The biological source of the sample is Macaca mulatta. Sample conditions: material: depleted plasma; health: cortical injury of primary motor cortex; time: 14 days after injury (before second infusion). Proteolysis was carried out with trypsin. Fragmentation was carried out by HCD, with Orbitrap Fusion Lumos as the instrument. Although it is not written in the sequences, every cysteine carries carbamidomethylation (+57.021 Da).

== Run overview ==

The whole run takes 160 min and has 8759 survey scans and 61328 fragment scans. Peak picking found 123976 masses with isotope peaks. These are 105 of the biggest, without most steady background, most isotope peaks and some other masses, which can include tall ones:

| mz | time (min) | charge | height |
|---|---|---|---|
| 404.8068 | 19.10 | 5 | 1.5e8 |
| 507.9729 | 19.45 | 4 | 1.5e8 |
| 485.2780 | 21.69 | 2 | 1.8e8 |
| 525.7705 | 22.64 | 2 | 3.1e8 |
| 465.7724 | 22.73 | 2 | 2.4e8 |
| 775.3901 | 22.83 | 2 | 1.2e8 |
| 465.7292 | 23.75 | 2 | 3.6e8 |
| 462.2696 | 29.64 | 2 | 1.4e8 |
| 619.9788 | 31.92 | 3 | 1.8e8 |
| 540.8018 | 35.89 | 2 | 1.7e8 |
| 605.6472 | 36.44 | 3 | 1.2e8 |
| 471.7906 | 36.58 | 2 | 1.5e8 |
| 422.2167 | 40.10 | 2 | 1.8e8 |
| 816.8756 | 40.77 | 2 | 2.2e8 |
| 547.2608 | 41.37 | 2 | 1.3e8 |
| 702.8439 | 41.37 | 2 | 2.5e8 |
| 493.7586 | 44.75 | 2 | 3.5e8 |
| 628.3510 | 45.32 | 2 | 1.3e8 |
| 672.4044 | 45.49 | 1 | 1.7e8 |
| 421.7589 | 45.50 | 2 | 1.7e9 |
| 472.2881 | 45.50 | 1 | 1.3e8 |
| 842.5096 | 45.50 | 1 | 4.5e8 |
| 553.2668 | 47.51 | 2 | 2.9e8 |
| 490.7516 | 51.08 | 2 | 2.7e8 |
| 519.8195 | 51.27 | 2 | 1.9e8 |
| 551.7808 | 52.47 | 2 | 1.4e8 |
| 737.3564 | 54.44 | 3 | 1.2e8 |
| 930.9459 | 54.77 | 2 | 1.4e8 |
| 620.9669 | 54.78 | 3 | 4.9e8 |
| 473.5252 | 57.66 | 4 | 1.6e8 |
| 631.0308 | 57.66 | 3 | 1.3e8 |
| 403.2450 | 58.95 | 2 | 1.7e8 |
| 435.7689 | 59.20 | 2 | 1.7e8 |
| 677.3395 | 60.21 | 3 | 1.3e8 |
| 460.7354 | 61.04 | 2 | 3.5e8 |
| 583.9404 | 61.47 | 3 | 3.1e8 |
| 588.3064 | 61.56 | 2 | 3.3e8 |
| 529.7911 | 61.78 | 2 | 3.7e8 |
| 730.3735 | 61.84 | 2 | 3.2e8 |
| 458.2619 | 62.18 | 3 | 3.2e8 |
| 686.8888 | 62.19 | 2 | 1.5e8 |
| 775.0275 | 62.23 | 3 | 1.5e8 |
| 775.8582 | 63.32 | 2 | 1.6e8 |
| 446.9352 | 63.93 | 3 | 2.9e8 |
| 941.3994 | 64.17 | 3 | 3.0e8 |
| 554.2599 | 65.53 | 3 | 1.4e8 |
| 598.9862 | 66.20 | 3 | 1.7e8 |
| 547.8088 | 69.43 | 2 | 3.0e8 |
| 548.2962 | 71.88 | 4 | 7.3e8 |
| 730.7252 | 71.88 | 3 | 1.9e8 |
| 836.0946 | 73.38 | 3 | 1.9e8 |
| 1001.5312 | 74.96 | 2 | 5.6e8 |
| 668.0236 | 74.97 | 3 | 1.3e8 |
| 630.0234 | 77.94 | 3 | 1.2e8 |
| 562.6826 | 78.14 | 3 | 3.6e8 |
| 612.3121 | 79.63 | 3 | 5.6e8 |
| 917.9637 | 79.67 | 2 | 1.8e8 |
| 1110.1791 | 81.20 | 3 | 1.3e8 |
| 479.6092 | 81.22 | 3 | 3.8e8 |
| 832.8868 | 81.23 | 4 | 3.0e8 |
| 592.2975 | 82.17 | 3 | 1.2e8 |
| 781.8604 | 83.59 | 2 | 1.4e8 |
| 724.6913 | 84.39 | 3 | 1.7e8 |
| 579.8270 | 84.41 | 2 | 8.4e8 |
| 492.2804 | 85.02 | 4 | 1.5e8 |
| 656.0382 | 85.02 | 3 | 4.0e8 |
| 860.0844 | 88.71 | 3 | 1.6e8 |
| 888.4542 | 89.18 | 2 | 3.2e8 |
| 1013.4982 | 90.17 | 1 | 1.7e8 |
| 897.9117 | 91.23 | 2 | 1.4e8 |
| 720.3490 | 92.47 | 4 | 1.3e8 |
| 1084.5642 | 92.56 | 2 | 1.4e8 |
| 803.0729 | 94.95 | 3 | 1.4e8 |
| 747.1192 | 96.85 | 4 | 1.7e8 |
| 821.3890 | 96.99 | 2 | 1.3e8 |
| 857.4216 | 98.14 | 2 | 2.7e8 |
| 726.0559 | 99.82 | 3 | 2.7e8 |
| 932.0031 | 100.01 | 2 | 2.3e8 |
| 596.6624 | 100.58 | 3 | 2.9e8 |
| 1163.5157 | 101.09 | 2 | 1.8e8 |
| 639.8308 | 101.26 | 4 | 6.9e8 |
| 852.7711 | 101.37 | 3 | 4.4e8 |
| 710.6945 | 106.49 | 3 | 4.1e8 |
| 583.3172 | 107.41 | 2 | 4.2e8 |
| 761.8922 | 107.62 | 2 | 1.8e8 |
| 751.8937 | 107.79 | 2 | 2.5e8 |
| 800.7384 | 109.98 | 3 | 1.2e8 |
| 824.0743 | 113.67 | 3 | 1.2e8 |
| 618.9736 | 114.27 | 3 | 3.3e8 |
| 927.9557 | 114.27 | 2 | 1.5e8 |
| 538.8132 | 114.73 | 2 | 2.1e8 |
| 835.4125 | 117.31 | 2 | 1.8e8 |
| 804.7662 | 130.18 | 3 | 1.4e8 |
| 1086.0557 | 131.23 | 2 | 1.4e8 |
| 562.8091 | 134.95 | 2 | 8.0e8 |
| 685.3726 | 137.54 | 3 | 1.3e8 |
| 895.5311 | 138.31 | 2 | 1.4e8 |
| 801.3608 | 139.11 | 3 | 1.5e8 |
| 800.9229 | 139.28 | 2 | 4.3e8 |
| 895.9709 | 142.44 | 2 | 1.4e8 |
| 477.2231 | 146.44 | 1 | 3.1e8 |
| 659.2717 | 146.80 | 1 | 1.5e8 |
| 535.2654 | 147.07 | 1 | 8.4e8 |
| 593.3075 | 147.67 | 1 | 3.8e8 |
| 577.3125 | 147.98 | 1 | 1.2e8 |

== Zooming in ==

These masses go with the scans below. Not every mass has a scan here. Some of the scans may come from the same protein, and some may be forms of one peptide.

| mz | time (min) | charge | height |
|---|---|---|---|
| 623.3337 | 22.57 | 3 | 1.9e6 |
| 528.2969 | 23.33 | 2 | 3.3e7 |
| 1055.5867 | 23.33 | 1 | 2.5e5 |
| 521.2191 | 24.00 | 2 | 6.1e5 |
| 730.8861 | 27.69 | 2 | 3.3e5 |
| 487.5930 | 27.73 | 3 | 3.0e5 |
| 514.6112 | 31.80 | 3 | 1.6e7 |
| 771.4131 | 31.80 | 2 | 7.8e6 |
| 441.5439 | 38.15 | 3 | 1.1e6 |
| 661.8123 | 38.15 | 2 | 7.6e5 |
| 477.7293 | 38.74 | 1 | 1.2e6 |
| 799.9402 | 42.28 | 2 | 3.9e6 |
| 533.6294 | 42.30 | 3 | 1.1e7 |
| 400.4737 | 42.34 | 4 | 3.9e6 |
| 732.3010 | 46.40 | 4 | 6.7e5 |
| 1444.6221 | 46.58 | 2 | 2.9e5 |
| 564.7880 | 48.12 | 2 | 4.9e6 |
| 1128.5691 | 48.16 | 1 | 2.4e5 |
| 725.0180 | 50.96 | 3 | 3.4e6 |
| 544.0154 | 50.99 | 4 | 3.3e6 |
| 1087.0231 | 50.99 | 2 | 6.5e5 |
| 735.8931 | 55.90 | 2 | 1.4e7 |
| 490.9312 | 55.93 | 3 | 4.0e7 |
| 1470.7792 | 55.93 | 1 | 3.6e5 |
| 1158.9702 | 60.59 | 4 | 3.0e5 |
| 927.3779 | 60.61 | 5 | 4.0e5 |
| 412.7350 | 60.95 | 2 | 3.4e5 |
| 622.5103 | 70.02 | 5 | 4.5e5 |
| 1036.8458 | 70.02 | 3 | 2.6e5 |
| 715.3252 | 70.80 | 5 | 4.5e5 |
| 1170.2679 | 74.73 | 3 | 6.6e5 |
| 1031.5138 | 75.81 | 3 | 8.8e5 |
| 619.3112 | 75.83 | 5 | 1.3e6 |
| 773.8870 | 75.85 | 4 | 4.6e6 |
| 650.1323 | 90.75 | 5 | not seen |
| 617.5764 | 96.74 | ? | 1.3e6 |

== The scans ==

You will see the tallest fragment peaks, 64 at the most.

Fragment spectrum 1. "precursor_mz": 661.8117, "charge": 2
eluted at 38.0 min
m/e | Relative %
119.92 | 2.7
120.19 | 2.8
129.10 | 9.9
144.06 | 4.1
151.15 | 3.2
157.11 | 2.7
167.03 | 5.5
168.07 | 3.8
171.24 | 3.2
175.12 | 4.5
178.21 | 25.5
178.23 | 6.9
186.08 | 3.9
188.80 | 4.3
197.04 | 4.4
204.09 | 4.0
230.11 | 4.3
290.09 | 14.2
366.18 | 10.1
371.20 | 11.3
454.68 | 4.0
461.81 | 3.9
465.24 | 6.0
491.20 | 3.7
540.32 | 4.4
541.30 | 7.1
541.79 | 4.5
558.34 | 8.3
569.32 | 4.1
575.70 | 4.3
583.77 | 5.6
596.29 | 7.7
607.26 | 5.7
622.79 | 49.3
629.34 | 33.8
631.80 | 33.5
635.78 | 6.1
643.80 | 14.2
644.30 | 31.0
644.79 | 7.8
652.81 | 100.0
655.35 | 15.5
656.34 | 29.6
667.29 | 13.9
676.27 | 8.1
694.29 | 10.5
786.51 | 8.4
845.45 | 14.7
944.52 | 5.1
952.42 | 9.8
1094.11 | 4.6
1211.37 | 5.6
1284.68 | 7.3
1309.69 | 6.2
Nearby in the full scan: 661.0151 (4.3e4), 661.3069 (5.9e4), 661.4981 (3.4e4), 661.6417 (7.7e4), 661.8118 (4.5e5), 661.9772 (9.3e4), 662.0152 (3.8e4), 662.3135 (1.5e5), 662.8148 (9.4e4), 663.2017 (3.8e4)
What each peak is:
- y1 +R, 175.12
- y5, 629.34
- y8 +AVD(+37.95), 952.42
- y10^2+ +VD, 583.77
- b3 +RVD, 371.20
- b5 +AV, 541.30
- b6 +D(+37.95), 694.29
- y1-H2O, 157.11
- b6-H2O, 676.27
- precursor-H2O^2+, 652.81
Suggested sequence: RVDAVDPPYPR with a calcium ion in place of two protons (+37.947 Da) (unlocalised) (confidence 90%)
Protein: Vitronectin (EGK_08321, G7NGJ1)

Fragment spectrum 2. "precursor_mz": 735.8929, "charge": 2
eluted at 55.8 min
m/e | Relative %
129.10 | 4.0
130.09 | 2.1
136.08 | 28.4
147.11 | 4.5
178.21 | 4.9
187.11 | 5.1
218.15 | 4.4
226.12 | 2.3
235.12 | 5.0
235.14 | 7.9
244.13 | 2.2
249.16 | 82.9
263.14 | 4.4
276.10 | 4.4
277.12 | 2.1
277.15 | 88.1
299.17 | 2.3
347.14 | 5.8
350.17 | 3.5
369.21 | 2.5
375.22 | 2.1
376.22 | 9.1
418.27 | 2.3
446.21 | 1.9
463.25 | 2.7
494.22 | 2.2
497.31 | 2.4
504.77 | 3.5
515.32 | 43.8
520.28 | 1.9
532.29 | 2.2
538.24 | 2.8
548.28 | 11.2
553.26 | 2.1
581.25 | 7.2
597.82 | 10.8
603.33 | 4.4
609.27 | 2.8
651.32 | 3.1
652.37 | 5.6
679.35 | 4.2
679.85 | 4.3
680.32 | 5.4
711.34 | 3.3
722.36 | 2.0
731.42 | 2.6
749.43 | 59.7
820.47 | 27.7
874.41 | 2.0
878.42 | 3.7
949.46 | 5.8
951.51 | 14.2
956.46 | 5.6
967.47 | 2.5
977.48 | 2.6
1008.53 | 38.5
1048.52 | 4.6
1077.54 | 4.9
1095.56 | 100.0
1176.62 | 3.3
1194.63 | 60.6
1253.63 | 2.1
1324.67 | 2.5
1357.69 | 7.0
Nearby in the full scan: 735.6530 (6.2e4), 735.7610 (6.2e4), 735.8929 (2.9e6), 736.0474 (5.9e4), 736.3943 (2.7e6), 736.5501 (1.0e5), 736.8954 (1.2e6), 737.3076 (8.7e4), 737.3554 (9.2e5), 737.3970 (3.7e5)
What each peak is:
- y1 +K, 147.11
- y2 +A, 218.15
- y4 +SL, 418.27
- y5 +P, 515.32
- y6 +H, 652.37
- y7 +P, 749.43
- y7^2+, 375.22
- y8 +A, 820.47
- y9 +M, 951.51
- y10 +G, 1008.53
- y10^2+, 504.77
- y11 +S, 1095.56
- y11^2+, 548.28
- y12 +V, 1194.63
- y12^2+, 597.82
- y13 +Y, 1357.69
- y13^2+, 679.35
- b2 +IY, 277.15
- b3 +V, 376.22
- b4 +S, 463.25
- b5 +G, 520.28
- b6 +M, 651.32
- b7 +A, 722.36
- b9 +PH, 956.46
- b12 +PSL, 1253.63
- b13 +A, 1324.67
- y1-H2O, 129.10
- y1-NH3, 130.09
- y5-H2O, 497.31
- y7-H2O, 731.42
- y11-H2O, 1077.54
- y12-H2O, 1176.62
- a2, 249.16
- internal-VS, 187.11
- internal-VSG-H2O, 226.12
- internal-PH, 235.12
- internal-YV-CO, 235.14
- internal-VSG, 244.13
- internal-YV, 263.14
- internal-SGM, 276.10
- internal-SGMA, 347.14
- internal-YVS, 350.17
- internal-PSLA, 369.21
- internal-PHPSL, 532.29
- internal-PHPSLA, 603.33
- Imm-Y, 136.08
- y13^2+ iso1, 679.85
Suggested sequence: IYVSGMAPHPSLAK (confidence 99%)
Protein: Vitronectin (EGK_08321, G7NGJ1)

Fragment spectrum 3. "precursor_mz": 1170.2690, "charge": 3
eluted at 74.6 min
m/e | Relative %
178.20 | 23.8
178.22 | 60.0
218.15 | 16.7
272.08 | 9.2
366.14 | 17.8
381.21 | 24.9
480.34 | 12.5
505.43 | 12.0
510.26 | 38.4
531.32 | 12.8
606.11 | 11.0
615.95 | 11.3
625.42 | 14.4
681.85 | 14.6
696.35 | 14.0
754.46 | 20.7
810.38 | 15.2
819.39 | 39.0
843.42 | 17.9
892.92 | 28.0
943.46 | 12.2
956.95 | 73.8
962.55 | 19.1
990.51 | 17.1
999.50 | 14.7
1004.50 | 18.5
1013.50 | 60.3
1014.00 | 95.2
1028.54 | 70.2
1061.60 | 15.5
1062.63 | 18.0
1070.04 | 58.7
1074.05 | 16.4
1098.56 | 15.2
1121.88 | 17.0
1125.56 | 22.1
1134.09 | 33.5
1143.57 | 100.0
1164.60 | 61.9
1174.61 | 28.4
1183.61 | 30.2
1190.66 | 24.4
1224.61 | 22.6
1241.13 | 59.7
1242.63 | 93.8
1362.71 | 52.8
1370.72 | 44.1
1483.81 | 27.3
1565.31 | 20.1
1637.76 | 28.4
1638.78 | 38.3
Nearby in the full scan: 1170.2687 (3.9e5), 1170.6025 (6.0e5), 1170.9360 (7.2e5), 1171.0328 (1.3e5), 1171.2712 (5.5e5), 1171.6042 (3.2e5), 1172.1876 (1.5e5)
What each peak is: none
Suggested sequence: unassigned

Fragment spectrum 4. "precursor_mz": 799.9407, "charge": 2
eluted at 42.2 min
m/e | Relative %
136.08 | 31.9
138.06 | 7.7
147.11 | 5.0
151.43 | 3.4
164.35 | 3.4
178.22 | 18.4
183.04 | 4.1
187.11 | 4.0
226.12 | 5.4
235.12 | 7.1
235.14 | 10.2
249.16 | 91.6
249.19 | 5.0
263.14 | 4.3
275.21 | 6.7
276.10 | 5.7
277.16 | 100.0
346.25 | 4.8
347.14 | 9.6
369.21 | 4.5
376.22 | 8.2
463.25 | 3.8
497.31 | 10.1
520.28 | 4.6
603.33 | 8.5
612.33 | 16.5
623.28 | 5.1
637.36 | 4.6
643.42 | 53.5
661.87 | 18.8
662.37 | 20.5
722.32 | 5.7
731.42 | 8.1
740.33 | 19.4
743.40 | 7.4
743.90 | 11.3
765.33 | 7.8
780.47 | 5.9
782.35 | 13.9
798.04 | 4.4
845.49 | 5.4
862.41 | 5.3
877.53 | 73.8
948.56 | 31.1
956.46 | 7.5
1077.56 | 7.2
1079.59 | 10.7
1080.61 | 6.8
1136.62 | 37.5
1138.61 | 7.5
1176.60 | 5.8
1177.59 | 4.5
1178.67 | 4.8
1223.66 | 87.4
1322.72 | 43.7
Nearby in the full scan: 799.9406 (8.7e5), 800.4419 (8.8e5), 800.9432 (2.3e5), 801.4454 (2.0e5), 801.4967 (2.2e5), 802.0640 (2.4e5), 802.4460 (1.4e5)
Against scan 2, this peptide measures about 128.10 Da heavier. Recurring here: that scan's b2, b3, b4, b5, b9 and y1. Shifted by that mass: scan 2's y2 to 346.25 (y3 here), y5 to 643.42 (y6 here), y6 to 780.47 (y7 here), y7 to 877.53 (y8 here), y8 to 948.56 (y9 here).
What each peak is:
- y1 +K, 147.11
- y2 +K, 275.21
- y3 +A, 346.25
- y6 +PSL, 643.42
- y7 +H, 780.47
- y8 +P, 877.53
- y9 +A, 948.56
- y10 +M, 1079.59
- y11 +G, 1136.62
- y12 +S, 1223.66
- y12^2+, 612.33
- y13 +V, 1322.72
- y13^2+, 661.87
- y14^2+ +Y, 743.40
- b2 +IY, 277.16
- b3 +V, 376.22
- b4 +S, 463.25
- b5 +G, 520.28
- b9, 956.46
- y12-H2O^2+, 603.33
- a2, 249.16
- internal-VS, 187.11
- internal-PH, 235.12
- internal-YV-CO, 235.14
- internal-YV, 263.14
- internal-SGM, 276.10
- internal-SGMA, 347.14
- internal-PSLA, 369.21
- internal-PSLAK, 497.31
- Imm-Y, 136.08
- y13^2+ iso1, 662.37
- y14^2+ iso1, 743.90
Suggested sequence: IYVSGMAPHPSLAKK (confidence 99%)
Protein: Vitronectin (EGK_08321, G7NGJ1)

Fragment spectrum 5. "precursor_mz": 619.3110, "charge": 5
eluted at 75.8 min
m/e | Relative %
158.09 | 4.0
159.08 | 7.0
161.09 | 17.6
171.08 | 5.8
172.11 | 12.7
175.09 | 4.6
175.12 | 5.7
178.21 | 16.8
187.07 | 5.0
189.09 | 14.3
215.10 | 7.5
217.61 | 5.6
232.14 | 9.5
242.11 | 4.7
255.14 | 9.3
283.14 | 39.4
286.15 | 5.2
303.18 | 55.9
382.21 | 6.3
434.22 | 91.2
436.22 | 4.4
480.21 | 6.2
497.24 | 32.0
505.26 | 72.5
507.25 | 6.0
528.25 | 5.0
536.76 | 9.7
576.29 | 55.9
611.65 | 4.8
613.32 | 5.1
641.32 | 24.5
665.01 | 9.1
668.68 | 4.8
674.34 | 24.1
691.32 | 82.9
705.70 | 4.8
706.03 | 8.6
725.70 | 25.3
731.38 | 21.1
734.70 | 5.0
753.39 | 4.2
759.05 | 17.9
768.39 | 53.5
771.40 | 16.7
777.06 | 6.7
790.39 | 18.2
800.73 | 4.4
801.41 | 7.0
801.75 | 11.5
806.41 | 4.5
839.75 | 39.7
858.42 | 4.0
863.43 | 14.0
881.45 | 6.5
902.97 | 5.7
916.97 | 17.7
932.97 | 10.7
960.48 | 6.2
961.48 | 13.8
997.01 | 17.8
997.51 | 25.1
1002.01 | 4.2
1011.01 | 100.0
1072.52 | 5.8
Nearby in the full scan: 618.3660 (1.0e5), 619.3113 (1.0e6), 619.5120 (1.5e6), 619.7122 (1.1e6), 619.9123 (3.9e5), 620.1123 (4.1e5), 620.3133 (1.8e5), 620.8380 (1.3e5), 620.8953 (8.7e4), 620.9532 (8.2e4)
What each peak is:
- y1 +R, 175.12
- y2 +G, 232.14
- y3 +A, 303.18
- y4 +M, 434.22
- y4^2+, 217.61
- y5 +A, 505.26
- y6 +A, 576.29
- y7 +D, 691.32
- y8 +V, 790.39
- y11 +PGQ, 1072.52
- y11^2+, 536.76
- b2 +TS, 189.09
- b14^2+, 771.40
- b16^2+ +WH, 932.97
- b17^2+ +G, 961.48
- b17^3+, 641.32
- b18^2+ +V, 1011.01
- b18^3+, 674.34
- b20^3+ +PG, 725.70
- b21^3+ +Q, 768.39
- b22^3+ +V, 801.41
- b23^3+ +D, 839.75
- b24^3+ +A, 863.43
- y1-NH3, 158.09
- y3-NH3, 286.15
- y11-NH3^2+, 528.25
- b2-H2O, 171.08
- b3-H2O, 242.11
- b18-H2O^2+, 1002.01
- a2, 161.09
- internal-SA, 159.08
- internal-DA, 187.07
- internal-VD, 215.10
- internal-PGQ, 283.14
- internal-VPGQ, 382.21
- internal-PGQVD, 497.24
- b22^3+ iso1, 801.75
Suggested sequence: TSAGMRQPQLISRDWHGVPGQVDAAMAGR (confidence 99%)
Protein: Vitronectin (EGK_08321, G7NGJ1)

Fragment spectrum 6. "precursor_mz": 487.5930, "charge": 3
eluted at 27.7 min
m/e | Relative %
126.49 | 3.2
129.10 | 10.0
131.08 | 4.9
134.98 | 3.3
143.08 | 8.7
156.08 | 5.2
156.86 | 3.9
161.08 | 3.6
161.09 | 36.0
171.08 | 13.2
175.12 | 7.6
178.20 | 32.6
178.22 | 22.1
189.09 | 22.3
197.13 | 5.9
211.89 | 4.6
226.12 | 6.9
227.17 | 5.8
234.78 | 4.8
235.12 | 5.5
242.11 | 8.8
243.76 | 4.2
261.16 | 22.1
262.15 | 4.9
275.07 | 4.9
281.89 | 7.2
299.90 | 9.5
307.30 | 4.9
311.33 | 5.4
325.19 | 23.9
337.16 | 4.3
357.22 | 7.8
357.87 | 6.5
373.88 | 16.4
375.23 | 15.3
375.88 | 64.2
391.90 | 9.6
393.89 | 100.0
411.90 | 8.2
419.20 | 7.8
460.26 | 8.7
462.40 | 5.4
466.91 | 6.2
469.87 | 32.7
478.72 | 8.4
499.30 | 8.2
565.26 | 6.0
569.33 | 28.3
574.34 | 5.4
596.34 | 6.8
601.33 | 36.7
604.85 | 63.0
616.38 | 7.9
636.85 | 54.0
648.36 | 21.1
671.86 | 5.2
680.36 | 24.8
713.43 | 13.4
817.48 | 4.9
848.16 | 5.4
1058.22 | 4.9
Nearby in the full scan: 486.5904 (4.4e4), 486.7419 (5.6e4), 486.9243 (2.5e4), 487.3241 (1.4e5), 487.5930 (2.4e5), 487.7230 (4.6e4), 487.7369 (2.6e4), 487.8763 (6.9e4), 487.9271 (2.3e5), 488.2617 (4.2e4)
What each peak is:
- y1 +R, 175.12
- y2 +S, 262.15
- y3 +I, 375.23
- y5 +QL, 616.38
- y6 +P, 713.43
- y6^2+, 357.22
- y8^2+ +RQ, 499.30
- y10^2+ +GM(+15.99), 601.33
- y11^2+ +A, 636.85
- y12^2+ +S, 680.36
- b2 +TS, 189.09
- y10-CH4SO^2+, 569.33
- y11-CH4SO^2+, 604.85
- y12-CH4SO^2+, 648.36
- b2-H2O, 171.08
- b3-H2O, 242.11
- b9-NH3^2+, 478.72
- a2, 161.09
Suggested sequence: TSAGM(+15.99)RQPQLISR (confidence 99%)
Protein: Vitronectin (EGK_08321, G7NGJ1)

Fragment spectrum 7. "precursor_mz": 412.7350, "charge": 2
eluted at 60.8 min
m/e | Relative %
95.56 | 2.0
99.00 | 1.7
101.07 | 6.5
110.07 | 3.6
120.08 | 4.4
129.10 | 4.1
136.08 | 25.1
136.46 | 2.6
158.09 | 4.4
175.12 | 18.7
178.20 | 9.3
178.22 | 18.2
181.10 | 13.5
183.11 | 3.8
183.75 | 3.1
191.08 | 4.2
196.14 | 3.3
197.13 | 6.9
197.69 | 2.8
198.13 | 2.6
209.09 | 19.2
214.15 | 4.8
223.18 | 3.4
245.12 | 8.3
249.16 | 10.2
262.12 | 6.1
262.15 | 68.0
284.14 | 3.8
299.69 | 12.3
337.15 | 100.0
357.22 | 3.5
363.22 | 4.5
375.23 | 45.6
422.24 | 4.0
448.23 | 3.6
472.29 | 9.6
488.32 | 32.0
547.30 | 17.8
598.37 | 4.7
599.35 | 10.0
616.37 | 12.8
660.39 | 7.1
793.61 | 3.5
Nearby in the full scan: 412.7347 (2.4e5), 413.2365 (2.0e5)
Compared with scan 6, this peptide measures about 636.30 Da lighter. The peaks in common include that scan's y1, y2, y3, y5 and y6^2+.
What each peak is:
- y1 +R, 175.12
- y2 +S, 262.15
- y3 +I, 375.23
- y4 +L, 488.32
- y5 +Q, 616.37
- y6^2+ +P, 357.22
- b2 +(-17.03)-QP, 209.09
- b3 +Q, 337.15
- y1-NH3, 158.09
- y2-NH3, 245.12
- y5-H2O, 598.37
- y5-NH3, 599.35
- y5-H2O^2+, 299.69
- b2-H2O, 191.08
- a2, 181.10
- Imm-Q, 101.07
Suggested sequence: (-17.03)-QPQLISR (confidence 99%)
Protein: Vitronectin (EGK_08321, G7NGJ1)

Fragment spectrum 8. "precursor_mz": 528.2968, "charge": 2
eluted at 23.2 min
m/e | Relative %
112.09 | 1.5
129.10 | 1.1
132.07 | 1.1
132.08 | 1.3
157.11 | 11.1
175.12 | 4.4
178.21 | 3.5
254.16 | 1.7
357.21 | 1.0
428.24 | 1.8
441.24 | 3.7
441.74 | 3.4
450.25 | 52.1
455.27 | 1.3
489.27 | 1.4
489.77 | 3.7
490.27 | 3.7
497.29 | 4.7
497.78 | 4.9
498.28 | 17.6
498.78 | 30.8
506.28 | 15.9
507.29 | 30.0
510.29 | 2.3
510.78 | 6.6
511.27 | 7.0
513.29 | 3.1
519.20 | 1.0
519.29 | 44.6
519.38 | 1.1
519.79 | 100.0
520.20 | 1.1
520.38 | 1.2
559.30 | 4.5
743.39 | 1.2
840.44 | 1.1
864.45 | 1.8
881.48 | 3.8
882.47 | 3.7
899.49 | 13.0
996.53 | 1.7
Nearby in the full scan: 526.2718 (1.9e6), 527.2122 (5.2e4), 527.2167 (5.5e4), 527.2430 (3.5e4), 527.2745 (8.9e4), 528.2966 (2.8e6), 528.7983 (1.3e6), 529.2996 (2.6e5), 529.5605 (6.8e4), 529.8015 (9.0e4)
What each peak is:
- y1 +R, 175.12
- y4 +PTW, 559.30
- y7 +PSR, 899.49
- y7^2+, 450.25
- b2 +RP, 254.16
- b7, 881.48
- b7^2+, 441.24
- y1-H2O, 157.11
- y7-NH3, 882.47
- y7-NH3^2+, 441.74
- b7-NH3, 864.45
- precursor-H2O^2+, 519.29
- precursor-NH3^2+, 519.79
- Imm-R-NH3, 112.09
Suggested sequence: RPSRPTWR (confidence 95%)
Protein: Vitronectin (EGK_08321, G7NGJ1)

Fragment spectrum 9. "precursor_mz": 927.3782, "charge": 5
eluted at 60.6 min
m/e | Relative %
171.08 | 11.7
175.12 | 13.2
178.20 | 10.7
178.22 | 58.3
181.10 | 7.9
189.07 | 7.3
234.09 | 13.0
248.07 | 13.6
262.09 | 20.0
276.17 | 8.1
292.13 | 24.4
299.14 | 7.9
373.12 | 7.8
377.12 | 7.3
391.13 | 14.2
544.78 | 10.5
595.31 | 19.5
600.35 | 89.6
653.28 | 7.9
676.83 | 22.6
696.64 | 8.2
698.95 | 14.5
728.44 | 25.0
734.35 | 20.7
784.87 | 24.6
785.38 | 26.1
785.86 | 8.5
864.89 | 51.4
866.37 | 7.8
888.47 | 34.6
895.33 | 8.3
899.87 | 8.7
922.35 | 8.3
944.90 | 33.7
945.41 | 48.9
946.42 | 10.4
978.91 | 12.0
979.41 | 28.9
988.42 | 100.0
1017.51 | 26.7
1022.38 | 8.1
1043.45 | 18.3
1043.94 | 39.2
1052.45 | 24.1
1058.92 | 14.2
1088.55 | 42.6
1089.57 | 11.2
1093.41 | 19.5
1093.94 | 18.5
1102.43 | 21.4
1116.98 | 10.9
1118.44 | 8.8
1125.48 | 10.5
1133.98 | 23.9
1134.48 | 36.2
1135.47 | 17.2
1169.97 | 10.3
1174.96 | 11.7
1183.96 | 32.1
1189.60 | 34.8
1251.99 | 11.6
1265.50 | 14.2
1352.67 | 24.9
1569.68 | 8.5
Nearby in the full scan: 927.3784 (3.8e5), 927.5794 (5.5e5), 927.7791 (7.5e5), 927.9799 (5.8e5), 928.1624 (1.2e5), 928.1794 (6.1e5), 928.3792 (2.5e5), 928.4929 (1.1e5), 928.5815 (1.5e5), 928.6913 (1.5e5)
What each peak is:
- y1 +R, 175.12
- y2 +T, 276.17
- y5 +PQV, 600.35
- y6 +K, 728.44
- y7 +C, 888.47
- y8 +E, 1017.51
- y9 +A, 1088.55
- y9^2+, 544.78
- y10 +T, 1189.60
- y10^2+, 595.31
- y11 +Y, 1352.67
- y11^2+, 676.83
- y12^2+ +D, 734.35
- y13^2+ +T, 784.87
- y14^2+ +C, 864.89
- y15^2+ +C, 944.90
- y16^2+ +S, 988.42
- y17^2+ +Q, 1052.45
- y18^2+ +Y, 1133.98
- b2 +CT, 262.09
- b3 +E, 391.13
- b8, 895.33
- b15^2+, 922.35
- b16^2+ +L, 978.91
- b17^2+ +C, 1058.92
- b18^2+ +S, 1102.43
- b19^2+ +Y, 1183.96
- b20^2+ +Y, 1265.50
- b24^3+, 1022.38
- y16-H2O^2+, 979.41
- y17-H2O^2+, 1043.45
- y17-NH3^2+, 1043.94
- y18-NH3^2+, 1125.48
- b3-H2O, 373.12
- b10-NH3, 1134.48
- b18-H2O^2+, 1093.41
- b19-H2O^2+, 1174.96
- a2, 234.09
- internal-CS, 248.07
- internal-YQ, 292.13
- internal-CTD, 377.12
- y13^2+ iso1, 785.38
- y15^2+ iso1, 945.41
Suggested sequence: CTEGFNADKKCQCDELCSYYQSCCTDYTAECKPQVTR (confidence 99%)
Protein: Vitronectin (EGK_08321, G7NGJ1)

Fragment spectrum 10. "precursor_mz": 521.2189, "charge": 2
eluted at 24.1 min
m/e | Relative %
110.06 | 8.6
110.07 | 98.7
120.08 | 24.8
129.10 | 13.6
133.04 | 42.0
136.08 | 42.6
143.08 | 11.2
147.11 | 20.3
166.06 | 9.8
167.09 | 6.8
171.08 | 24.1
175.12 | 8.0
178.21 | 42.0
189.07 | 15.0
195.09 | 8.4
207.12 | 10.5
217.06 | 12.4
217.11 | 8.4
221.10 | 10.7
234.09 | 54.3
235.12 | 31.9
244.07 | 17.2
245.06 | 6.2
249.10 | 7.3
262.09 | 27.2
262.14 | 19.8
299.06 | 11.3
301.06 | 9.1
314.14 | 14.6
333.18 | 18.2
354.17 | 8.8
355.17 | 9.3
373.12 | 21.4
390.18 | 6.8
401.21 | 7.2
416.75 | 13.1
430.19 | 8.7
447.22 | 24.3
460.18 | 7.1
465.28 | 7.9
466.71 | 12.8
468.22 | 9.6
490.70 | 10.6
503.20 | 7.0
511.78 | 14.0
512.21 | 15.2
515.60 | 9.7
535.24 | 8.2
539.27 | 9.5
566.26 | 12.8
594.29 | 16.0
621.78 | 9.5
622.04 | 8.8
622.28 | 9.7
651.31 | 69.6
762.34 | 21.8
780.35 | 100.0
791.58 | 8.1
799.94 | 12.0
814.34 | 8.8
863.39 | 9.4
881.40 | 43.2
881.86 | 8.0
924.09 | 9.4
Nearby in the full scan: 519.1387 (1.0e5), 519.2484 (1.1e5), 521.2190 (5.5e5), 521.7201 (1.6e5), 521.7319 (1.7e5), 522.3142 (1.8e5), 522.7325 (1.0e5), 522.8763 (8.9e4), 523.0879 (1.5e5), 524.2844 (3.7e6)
What each peak is:
- y1 +K, 147.11
- y2 +D, 262.14
- y3 +A, 333.18
- y4 +N, 447.22
- y5 +F, 594.29
- y6 +G, 651.31
- y7 +E, 780.35
- y8 +T, 881.40
- b2 +CT, 262.09
- y1-H2O, 129.10
- y7-H2O, 762.34
- y8-H2O, 863.39
- b2-H2O, 244.07
- b3-H2O, 373.12
- a1, 133.04
- a2, 234.09
- precursor-H2O^2+, 512.21
- Imm-F, 120.08
Suggested sequence: CTEGFNADK (confidence 99%)
Protein: Vitronectin (EGK_08321, G7NGJ1)

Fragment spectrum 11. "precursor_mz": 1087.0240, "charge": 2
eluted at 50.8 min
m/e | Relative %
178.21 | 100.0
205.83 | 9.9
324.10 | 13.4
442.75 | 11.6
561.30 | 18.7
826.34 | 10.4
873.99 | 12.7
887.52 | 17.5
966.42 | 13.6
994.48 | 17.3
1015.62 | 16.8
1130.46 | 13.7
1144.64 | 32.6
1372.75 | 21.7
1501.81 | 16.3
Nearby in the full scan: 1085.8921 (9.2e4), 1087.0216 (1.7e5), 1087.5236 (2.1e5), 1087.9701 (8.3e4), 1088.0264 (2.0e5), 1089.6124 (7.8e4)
What each peak is:
- y5, 561.30
- y8 +AVR, 887.52
- y9 +K, 1015.62
- y10 +E, 1144.64
- y12 +LD, 1372.75
- y13 +E, 1501.81
- y16^2+ +YCY, 994.48
Suggested sequence: GQYCYELDEKAVRPGYPK (confidence 90%)
Protein: Vitronectin (EGK_08321, G7NGJ1)

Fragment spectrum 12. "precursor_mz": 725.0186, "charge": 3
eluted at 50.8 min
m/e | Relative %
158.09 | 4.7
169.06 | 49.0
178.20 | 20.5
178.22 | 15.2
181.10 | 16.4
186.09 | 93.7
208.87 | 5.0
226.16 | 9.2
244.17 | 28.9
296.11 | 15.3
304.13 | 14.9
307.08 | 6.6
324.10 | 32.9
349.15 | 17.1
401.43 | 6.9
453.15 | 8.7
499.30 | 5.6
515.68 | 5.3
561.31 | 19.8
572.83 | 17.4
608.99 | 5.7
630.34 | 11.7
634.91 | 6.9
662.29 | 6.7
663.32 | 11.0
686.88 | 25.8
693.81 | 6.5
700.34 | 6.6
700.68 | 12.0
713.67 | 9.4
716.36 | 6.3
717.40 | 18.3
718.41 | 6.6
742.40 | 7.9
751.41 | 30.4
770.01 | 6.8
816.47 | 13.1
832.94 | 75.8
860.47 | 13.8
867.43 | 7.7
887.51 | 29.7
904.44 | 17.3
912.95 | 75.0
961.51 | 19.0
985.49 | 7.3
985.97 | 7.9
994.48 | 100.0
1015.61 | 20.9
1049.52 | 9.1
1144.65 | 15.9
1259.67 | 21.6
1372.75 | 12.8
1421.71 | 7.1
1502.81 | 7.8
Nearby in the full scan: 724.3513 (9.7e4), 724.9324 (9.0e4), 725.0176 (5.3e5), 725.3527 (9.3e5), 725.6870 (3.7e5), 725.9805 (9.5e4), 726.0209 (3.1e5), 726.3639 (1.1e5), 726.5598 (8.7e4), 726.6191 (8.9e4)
The same neutral mass as scan 11, at another charge and at about the same time. Shared peaks include that scan's y5, y8, y9, y10, y12 and y16^2+.
What each peak is:
- y2 +PK, 244.17
- y5 +PGY, 561.31
- y6 +R, 717.40
- y7 +V, 816.47
- y8 +A, 887.51
- y9 +K, 1015.61
- y10 +E, 1144.65
- y10^2+, 572.83
- y11 +D, 1259.67
- y11^2+, 630.34
- y12 +L, 1372.75
- y12^2+, 686.88
- y13^2+ +E, 751.41
- y14^2+ +Y, 832.94
- y15^2+ +C, 912.95
- y16^2+ +Y, 994.48
- y16^3+, 663.32
- b2 +GQ, 186.09
- b3 +Y, 349.15
- y2-H2O, 226.16
- y13-H2O^2+, 742.40
- y15-NH3^2+, 904.44
- y16-H2O^2+, 985.49
- y16-NH3^2+, 985.97
- b2-NH3, 169.06
- a2, 158.09
- internal-YC-CO, 296.11
- internal-YC, 324.10
- internal-CYE, 453.15
Suggested sequence: GQYCYELDEKAVRPGYPK (confidence 99%)
Protein: Vitronectin (EGK_08321, G7NGJ1)

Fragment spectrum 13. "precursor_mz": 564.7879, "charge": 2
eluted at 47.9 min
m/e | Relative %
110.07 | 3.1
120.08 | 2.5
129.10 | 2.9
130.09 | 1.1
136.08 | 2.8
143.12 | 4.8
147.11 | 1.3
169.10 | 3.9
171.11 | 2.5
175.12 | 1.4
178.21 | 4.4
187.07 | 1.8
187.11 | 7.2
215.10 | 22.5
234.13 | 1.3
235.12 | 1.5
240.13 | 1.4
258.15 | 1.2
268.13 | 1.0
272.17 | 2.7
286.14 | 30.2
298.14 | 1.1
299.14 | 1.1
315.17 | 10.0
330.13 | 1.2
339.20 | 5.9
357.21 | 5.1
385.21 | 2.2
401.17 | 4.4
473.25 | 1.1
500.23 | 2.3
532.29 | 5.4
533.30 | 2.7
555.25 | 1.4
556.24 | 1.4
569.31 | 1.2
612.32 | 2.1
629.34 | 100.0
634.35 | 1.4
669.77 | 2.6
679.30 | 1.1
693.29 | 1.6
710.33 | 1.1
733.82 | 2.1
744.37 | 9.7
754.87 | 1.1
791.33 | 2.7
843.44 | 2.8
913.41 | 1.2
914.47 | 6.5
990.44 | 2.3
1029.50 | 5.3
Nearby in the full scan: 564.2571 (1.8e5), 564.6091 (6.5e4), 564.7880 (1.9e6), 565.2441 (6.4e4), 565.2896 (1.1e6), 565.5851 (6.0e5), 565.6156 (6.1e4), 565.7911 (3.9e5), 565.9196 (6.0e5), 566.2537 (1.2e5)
Against scan 1, the neutral mass is about 194.05 Da lighter. Recurring here: that scan's y1 and y5. Shifted by that mass: scan 1's b6 to 500.23 (b5 here).
What each peak is:
- y1 +R, 175.12
- y2 +P, 272.17
- y4 +PY, 532.29
- y5 +P, 629.34
- y5^2+, 315.17
- y6 +D, 744.37
- y7 +V, 843.44
- y8 +A, 914.47
- y9 +D, 1029.50
- b2 +VD, 215.10
- b3 +A, 286.14
- b4 +V, 385.21
- b5 +D, 500.23
- y5-NH3, 612.32
- b3-H2O, 268.13
- a2, 187.11
- a3, 258.15
- a4, 357.21
- internal-AV-CO, 143.12
- internal-AV, 171.11
- internal-DA, 187.07
- internal-DAVD, 401.17
- Imm-Y, 136.08
Suggested sequence: VDAVDPPYPR (confidence 99%)
Protein: Vitronectin (EGK_08321, G7NGJ1)

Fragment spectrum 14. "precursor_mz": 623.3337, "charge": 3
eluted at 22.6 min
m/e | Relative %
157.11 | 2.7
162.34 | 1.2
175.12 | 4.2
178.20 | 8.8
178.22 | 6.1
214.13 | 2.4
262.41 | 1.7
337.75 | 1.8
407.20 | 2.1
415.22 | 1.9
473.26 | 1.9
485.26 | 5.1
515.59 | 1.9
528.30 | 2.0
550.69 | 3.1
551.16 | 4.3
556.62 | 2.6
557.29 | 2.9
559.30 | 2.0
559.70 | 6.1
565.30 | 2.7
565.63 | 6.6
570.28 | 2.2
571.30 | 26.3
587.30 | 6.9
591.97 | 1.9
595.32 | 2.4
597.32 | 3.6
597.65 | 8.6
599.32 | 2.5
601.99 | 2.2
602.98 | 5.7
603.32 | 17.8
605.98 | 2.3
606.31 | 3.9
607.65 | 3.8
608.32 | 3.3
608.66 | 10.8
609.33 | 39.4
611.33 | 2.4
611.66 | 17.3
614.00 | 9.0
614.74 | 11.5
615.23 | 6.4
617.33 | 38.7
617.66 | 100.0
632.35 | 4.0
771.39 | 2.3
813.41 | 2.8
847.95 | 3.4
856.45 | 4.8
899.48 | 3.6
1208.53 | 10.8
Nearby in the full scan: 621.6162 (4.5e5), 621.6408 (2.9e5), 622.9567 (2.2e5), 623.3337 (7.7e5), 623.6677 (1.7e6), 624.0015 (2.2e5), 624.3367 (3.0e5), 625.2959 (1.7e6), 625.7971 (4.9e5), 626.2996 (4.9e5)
Compared with scan 8, the neutral mass is about 812.40 Da heavier. Shared peaks include that scan's y1, y4 and y7.
What each peak is:
- y1 +R, 175.12
- y4 +PTW, 559.30
- y7 +PSR, 899.48
- y8^2+ +R, 528.30
- b2 +GR, 214.13
- b5 +NQN, 570.28
- b7 +SR, 813.41
- b7^2+, 407.20
- b8^2+ +R, 485.26
- y1-H2O, 157.11
- precursor-H2O^3+, 617.33
- precursor-NH3^3+, 617.66
Suggested sequence: GRNQNSRRPSRPTWR (confidence 90%)
Protein: Vitronectin (EGK_08321, G7NGJ1)

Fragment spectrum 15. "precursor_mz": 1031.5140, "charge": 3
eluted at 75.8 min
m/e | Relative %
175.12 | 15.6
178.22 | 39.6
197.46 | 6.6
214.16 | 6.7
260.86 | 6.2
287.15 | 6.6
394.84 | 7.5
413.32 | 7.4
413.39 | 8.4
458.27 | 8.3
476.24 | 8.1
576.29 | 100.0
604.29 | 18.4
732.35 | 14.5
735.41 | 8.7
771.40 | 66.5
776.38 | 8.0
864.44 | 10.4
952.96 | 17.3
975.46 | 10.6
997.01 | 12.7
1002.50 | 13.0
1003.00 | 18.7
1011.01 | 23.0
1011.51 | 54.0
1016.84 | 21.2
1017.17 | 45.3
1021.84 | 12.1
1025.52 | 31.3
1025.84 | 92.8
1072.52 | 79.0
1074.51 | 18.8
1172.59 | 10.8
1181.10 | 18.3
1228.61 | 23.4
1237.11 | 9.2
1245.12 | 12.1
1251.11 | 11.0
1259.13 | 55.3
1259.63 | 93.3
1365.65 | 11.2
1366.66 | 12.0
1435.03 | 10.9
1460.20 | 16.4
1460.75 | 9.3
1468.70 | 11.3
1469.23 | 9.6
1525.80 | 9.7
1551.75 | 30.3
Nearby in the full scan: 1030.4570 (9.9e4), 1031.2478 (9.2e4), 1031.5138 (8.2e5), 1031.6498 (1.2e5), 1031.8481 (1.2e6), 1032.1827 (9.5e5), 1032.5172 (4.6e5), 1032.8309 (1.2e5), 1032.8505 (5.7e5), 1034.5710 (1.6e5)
The same neutral mass as scan 5, in a different charge state and at about the same time. Recurring here: that scan's b14^2+, b18^2+, y1, y6 and y11.
What each peak is:
- y1 +R, 175.12
- y6, 576.29
- y10, 975.46
- y11 +P, 1072.52
- y13 +GV, 1228.61
- y15 +WH, 1551.75
- y15^2+, 776.38
- y22^2+, 1181.10
- y23^2+ +Q, 1245.12
- b6, 604.29
- b7 +Q, 732.35
- b14^2+, 771.40
- b15^2+ +W, 864.44
- b18^2+ +HGV, 1011.01
- b23^2+, 1259.13
- y19-H2O^2+, 1003.00
- y22-NH3^2+, 1172.59
- b17-NH3^2+, 952.96
- b18-NH3^2+, 1002.50
- precursor-H2O^3+, 1025.52
- precursor-NH3^3+, 1025.84
- b18^2+ iso1, 1011.51
- b23^2+ iso1, 1259.63
Suggested sequence: TSAGMRQPQLISRDWHGVPGQVDAAMAGR (confidence 90%)
Protein: Vitronectin (EGK_08321, G7NGJ1)

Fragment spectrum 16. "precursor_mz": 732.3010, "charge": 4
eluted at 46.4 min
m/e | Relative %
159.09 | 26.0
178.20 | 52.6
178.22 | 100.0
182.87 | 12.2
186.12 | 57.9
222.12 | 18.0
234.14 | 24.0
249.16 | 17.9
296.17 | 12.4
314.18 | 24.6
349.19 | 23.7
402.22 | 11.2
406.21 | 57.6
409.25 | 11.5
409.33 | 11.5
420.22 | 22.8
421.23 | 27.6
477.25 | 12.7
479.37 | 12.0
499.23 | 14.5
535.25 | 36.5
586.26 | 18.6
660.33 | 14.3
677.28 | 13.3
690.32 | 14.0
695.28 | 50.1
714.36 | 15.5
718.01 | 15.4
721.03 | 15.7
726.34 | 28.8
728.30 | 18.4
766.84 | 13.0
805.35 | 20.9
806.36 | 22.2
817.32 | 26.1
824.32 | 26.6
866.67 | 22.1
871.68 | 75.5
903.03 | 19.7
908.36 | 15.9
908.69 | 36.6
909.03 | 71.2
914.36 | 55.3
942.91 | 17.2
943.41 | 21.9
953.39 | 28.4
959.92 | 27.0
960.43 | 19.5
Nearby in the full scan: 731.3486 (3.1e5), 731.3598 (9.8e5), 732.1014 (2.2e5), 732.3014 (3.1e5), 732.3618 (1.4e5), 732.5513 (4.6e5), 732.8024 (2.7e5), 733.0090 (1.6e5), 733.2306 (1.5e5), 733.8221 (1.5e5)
What each peak is:
- y3 +SSR, 349.19
- y4 +G, 406.21
- y5 +E, 535.25
- y6 +C, 695.28
- y7 +E, 824.32
- y19^3+, 817.32
- y20^3+ +Y, 871.68
- y21^3+ +Q, 914.36
- b2 +GK, 186.12
- b3 +Q, 314.18
- b4 +Y, 477.25
- y6-H2O, 677.28
- b3-H2O, 296.17
- internal-KQY, 420.22
- Imm-W, 159.09
Suggested sequence: GKQYWEYQFQHQPSQEECEGSSR and a calcium ion in place of two protons (+37.947 Da), position not fixed by the fragments (confidence 40%)
Protein: Vitronectin (EGK_08321, G7NGJ1), if the peptide is right

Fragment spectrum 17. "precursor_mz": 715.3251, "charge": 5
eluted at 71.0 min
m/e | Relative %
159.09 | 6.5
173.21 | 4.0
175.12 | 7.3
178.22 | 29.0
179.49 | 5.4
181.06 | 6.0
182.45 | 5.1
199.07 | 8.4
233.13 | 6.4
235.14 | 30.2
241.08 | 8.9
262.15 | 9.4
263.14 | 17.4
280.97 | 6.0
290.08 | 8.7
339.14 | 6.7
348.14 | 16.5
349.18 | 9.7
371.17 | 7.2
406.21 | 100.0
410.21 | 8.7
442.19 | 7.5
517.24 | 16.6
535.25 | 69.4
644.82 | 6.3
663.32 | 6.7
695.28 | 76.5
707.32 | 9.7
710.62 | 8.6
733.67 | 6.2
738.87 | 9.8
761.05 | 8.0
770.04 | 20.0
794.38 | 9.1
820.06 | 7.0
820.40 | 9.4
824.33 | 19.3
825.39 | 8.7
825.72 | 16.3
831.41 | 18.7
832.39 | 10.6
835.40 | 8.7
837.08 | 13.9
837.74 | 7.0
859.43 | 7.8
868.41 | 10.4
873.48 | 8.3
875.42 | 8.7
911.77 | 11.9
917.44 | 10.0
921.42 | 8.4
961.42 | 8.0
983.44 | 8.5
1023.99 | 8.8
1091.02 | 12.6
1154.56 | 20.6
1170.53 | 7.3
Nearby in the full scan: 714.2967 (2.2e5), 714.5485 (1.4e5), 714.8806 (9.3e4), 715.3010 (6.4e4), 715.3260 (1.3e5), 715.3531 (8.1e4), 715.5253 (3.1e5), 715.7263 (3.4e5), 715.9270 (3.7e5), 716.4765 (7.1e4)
What each peak is:
- y1 +R, 175.12
- y2 +S, 262.15
- y3 +S, 349.18
- y4 +G, 406.21
- y5 +E, 535.25
- y6 +C, 695.28
- y6^2+, 348.14
- y7 +E, 824.33
- b2 +VY, 263.14
- b3 +F, 410.21
- b11^2+, 738.87
- b12^2+ +Y, 820.40
- b17^2+, 1154.56
- b17^3+, 770.04
- b19^3+ +PS, 831.41
- y5-H2O, 517.24
- y6-H2O^2+, 339.14
- b13-H2O^2+, 875.42
- a2, 235.14
- internal-EC, 290.08
- Imm-W, 159.09
Suggested sequence: VYFFKGKQYWEYQFQHQPSQEECEGSSR (confidence 90%)
Protein: a variant or close relative of Vitronectin (EGK_08321, G7NGJ1)

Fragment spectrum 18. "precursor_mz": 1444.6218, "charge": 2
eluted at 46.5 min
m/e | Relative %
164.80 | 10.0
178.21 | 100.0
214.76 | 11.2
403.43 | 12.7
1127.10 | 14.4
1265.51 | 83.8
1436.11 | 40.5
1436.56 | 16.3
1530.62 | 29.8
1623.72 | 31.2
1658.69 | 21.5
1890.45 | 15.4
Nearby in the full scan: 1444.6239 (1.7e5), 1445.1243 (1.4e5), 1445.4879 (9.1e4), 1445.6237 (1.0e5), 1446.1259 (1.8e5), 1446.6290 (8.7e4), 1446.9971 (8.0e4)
What each peak is:
- y11, 1265.51
- y13 +HQ, 1530.62
- y14 +Q, 1658.69
- b12, 1623.72
- precursor-NH3^2+, 1436.11
Suggested sequence: GKQYWEYQFQHQPSQEECEGSSR (confidence 60%)
Protein: Vitronectin (EGK_08321, G7NGJ1), if the peptide is right

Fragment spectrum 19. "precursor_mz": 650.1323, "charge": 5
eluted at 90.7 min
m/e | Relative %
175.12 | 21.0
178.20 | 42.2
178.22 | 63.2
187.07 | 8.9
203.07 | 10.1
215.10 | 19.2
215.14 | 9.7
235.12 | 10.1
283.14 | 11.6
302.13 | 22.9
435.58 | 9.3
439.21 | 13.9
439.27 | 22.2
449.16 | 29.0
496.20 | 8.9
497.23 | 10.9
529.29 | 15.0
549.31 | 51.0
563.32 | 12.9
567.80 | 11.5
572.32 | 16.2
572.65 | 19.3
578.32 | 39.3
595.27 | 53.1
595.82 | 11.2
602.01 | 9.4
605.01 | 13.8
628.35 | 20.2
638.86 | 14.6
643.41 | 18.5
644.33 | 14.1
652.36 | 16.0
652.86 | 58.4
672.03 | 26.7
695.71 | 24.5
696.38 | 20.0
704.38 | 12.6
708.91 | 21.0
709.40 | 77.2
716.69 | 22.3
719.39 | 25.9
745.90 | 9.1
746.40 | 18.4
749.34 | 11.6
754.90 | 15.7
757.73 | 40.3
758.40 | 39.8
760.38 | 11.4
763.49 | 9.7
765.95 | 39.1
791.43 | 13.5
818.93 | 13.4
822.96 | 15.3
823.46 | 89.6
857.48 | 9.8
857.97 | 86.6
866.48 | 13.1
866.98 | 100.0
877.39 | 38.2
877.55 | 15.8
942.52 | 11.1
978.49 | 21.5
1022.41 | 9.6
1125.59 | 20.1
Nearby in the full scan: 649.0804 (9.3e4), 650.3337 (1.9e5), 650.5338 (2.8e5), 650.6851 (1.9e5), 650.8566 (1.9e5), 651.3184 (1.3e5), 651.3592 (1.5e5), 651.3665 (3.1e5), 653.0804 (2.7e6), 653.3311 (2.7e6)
What each peak is:
- y6, 643.41
- y8^2+ +PH, 439.27
- y18^3+, 628.35
- y19^3+ +M, 672.03
- y20^3+ +A, 695.71
- y21^3+ +A, 719.39
- y22^3+ +D, 757.73
- b4, 496.20
- b5 +V, 595.27
- b7 +PG, 749.34
- b8 +Q, 877.39
- b8^2+, 439.21
- y13-H2O^2+, 652.86
- y15-NH3^2+, 791.43
- internal-PGQ, 283.14
- internal-PGQVD, 497.23
Suggested sequence: DWHGVPGQVDAAMAGRIYVSGMAPHPSLAKK (confidence 85%)
Protein: Vitronectin (EGK_08321, G7NGJ1)

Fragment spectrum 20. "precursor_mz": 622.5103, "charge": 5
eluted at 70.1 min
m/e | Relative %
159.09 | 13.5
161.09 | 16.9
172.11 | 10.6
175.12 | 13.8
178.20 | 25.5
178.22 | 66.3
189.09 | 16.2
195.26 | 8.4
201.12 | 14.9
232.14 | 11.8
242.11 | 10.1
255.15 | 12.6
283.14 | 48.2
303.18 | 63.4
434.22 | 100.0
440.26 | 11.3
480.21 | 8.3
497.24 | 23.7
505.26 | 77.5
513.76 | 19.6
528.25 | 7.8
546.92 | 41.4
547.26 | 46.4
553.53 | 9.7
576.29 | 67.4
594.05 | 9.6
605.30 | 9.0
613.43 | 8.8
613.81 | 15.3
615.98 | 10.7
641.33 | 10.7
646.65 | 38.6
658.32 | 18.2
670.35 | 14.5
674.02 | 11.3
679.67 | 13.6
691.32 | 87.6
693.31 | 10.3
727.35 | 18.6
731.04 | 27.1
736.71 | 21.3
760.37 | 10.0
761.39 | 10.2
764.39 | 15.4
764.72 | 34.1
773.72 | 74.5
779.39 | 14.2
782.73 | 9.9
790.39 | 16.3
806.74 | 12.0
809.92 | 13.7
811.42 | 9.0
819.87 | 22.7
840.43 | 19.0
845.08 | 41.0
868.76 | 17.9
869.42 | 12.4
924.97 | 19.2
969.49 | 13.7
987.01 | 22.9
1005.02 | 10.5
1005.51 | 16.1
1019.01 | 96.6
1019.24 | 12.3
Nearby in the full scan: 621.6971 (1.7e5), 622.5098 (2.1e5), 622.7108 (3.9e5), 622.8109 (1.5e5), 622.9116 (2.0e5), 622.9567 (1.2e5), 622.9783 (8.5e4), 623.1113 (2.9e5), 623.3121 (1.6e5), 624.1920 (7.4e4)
Against scan 15, this peptide measures about 15.99 Da heavier. Recurring here: scan 15's y1 and y6. Moved by the same mass, divided by the ion's charge: scan 15's b14^2+ to 779.39, b18^2+ to 1019.01.
What each peak is:
- y1 +R, 175.12
- y2 +G, 232.14
- y3 +A, 303.18
- y4 +M, 434.22
- y5 +A, 505.26
- y6 +A, 576.29
- y7 +D, 691.32
- y8 +V, 790.39
- b2 +TS, 189.09
- b14^2+, 779.39
- b17^3+ +WHG, 646.65
- b18^2+ +V, 1019.01
- b18^3+, 679.67
- b20^3+ +PG, 731.04
- b21^3+ +Q, 773.72
- b22^3+ +V, 806.74
- b23^3+ +D, 845.08
- b24^3+ +A, 868.76
- y11-NH3^2+, 528.25
- b3-H2O, 242.11
- a2, 161.09
- internal-IS, 201.12
- internal-PGQ, 283.14
- internal-PGQVD, 497.24
- Imm-W, 159.09
Suggested sequence: TSAGM(+15.99)RQPQLISRDWHGVPGQVDAAMAGR (confidence 90%)
Protein: Vitronectin (EGK_08321, G7NGJ1)

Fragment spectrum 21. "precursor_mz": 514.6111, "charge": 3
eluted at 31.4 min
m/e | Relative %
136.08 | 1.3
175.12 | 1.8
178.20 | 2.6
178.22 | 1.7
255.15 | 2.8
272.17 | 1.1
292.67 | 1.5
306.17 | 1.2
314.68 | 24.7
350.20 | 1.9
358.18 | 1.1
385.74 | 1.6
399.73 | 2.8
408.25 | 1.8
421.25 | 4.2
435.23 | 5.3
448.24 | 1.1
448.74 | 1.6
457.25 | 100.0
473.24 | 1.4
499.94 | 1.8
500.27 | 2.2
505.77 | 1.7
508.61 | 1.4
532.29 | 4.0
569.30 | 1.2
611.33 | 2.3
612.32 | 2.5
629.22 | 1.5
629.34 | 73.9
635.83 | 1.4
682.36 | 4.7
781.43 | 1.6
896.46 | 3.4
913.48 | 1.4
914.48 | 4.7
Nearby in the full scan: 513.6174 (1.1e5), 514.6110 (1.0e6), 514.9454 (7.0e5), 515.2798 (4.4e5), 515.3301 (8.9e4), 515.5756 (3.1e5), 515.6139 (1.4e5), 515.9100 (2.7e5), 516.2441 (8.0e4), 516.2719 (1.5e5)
Against scan 13, this peptide measures about 413.25 Da heavier. Recurring here: that scan's y1, y2, y4, y5 and y8. Shifted by that mass: that scan's b5 to 913.48 (b8 here).
What each peak is:
- y1 +R, 175.12
- y2 +P, 272.17
- y3 +Y, 435.23
- y4 +P, 532.29
- y5 +P, 629.34
- y8 +AVD, 914.48
- b5^2+, 314.68
- b6^2+ +A, 350.20
- b7^2+ +V, 399.73
- b8 +D, 913.48
- b8^2+, 457.25
- b9^2+ +P, 505.77
- b11^2+ +PY, 635.83
- y2-NH3, 255.15
- y5-NH3, 612.32
- b5-NH3, 611.33
- b5-NH3^2+, 306.17
- b6-NH3, 682.36
- b7-NH3, 781.43
- b8-NH3, 896.46
- b8-H2O^2+, 448.24
- b8-NH3^2+, 448.74
- precursor-H2O^3+, 508.61
- internal-PPY, 358.18
- Imm-Y, 136.08
Suggested sequence: TRRVDAVDPPYPR (confidence 99%)
Protein: Vitronectin (EGK_08321, G7NGJ1)

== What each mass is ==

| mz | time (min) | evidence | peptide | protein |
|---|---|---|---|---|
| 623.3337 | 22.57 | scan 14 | GRNQNSRRPSRPTWR | Vitronectin (G7NGJ1) |
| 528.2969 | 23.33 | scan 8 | RPSRPTWR | Vitronectin (G7NGJ1) |
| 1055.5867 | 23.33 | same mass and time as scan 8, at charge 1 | RPSRPTWR | Vitronectin (G7NGJ1) |
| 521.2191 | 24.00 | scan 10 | CTEGFNADK | Vitronectin (G7NGJ1) |
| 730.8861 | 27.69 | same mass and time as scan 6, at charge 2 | TSAGM(+15.99)RQPQLISR | Vitronectin (G7NGJ1) |
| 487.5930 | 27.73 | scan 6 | TSAGM(+15.99)RQPQLISR | Vitronectin (G7NGJ1) |
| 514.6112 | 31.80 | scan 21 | TRRVDAVDPPYPR | Vitronectin (G7NGJ1) |
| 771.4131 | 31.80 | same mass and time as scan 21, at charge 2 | TRRVDAVDPPYPR | Vitronectin (G7NGJ1) |
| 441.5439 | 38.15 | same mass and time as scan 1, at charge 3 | RVDAVDPPYPR plus a calcium ion in place of two protons (+37.947 Da), site not determined | Vitronectin (G7NGJ1) |
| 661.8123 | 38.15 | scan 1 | RVDAVDPPYPR with a calcium ion in place of two protons (+37.947 Da) (unlocalised) | Vitronectin (G7NGJ1) |
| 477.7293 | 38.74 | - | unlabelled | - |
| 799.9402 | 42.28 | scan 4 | IYVSGMAPHPSLAKK | Vitronectin (G7NGJ1) |
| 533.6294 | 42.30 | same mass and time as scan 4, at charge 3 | IYVSGMAPHPSLAKK | Vitronectin (G7NGJ1) |
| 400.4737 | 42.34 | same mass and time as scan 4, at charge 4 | IYVSGMAPHPSLAKK | Vitronectin (G7NGJ1) |
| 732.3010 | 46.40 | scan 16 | GKQYWEYQFQHQPSQEECEGSSR with a calcium ion in place of two protons (+37.947 Da); the site is not settled (only a guess) | Vitronectin (G7NGJ1), if the peptide is right |
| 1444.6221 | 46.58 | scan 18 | GKQYWEYQFQHQPSQEECEGSSR (uncertain) | Vitronectin (G7NGJ1), if the peptide is right |
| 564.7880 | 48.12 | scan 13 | VDAVDPPYPR | Vitronectin (G7NGJ1) |
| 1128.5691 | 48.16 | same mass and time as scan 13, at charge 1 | VDAVDPPYPR | Vitronectin (G7NGJ1) |
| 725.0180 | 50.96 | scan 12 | GQYCYELDEKAVRPGYPK | Vitronectin (G7NGJ1) |
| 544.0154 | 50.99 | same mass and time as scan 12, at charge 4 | GQYCYELDEKAVRPGYPK | Vitronectin (G7NGJ1) |
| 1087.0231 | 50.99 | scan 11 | GQYCYELDEKAVRPGYPK | Vitronectin (G7NGJ1) |
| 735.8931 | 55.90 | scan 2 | IYVSGMAPHPSLAK | Vitronectin (G7NGJ1) |
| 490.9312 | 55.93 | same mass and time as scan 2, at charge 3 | IYVSGMAPHPSLAK | Vitronectin (G7NGJ1) |
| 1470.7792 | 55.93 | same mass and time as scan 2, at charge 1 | IYVSGMAPHPSLAK | Vitronectin (G7NGJ1) |
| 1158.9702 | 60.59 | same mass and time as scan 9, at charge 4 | CTEGFNADKKCQCDELCSYYQSCCTDYTAECKPQVTR | Vitronectin (G7NGJ1) |
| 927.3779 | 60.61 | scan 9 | CTEGFNADKKCQCDELCSYYQSCCTDYTAECKPQVTR | Vitronectin (G7NGJ1) |
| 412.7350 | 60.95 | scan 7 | (-17.03)-QPQLISR | Vitronectin (G7NGJ1) |
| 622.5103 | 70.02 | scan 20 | TSAGM(+15.99)RQPQLISRDWHGVPGQVDAAMAGR | Vitronectin (G7NGJ1) |
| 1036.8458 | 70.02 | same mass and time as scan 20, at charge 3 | TSAGM(+15.99)RQPQLISRDWHGVPGQVDAAMAGR | Vitronectin (G7NGJ1) |
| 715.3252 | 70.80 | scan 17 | VYFFKGKQYWEYQFQHQPSQEECEGSSR | a variant or close relative of Vitronectin (G7NGJ1) |
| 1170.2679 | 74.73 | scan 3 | unlabelled | - |
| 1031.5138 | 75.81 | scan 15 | TSAGMRQPQLISRDWHGVPGQVDAAMAGR | Vitronectin (G7NGJ1) |
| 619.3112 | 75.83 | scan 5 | TSAGMRQPQLISRDWHGVPGQVDAAMAGR | Vitronectin (G7NGJ1) |
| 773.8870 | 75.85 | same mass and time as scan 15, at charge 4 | TSAGMRQPQLISRDWHGVPGQVDAAMAGR | Vitronectin (G7NGJ1) |
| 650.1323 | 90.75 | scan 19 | DWHGVPGQVDAAMAGRIYVSGMAPHPSLAKK | Vitronectin (G7NGJ1) |
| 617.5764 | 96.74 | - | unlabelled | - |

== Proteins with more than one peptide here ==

- Scans 1, 2, 4, 5, 6, 7, 8, 9, 10, 11, 12, 13, 14, 15, 17, 19, 20 and 21: 15 peptides of Vitronectin (EGK_08321, G7NGJ1) or of its close relatives. Scans 16 and 18 may belong here too.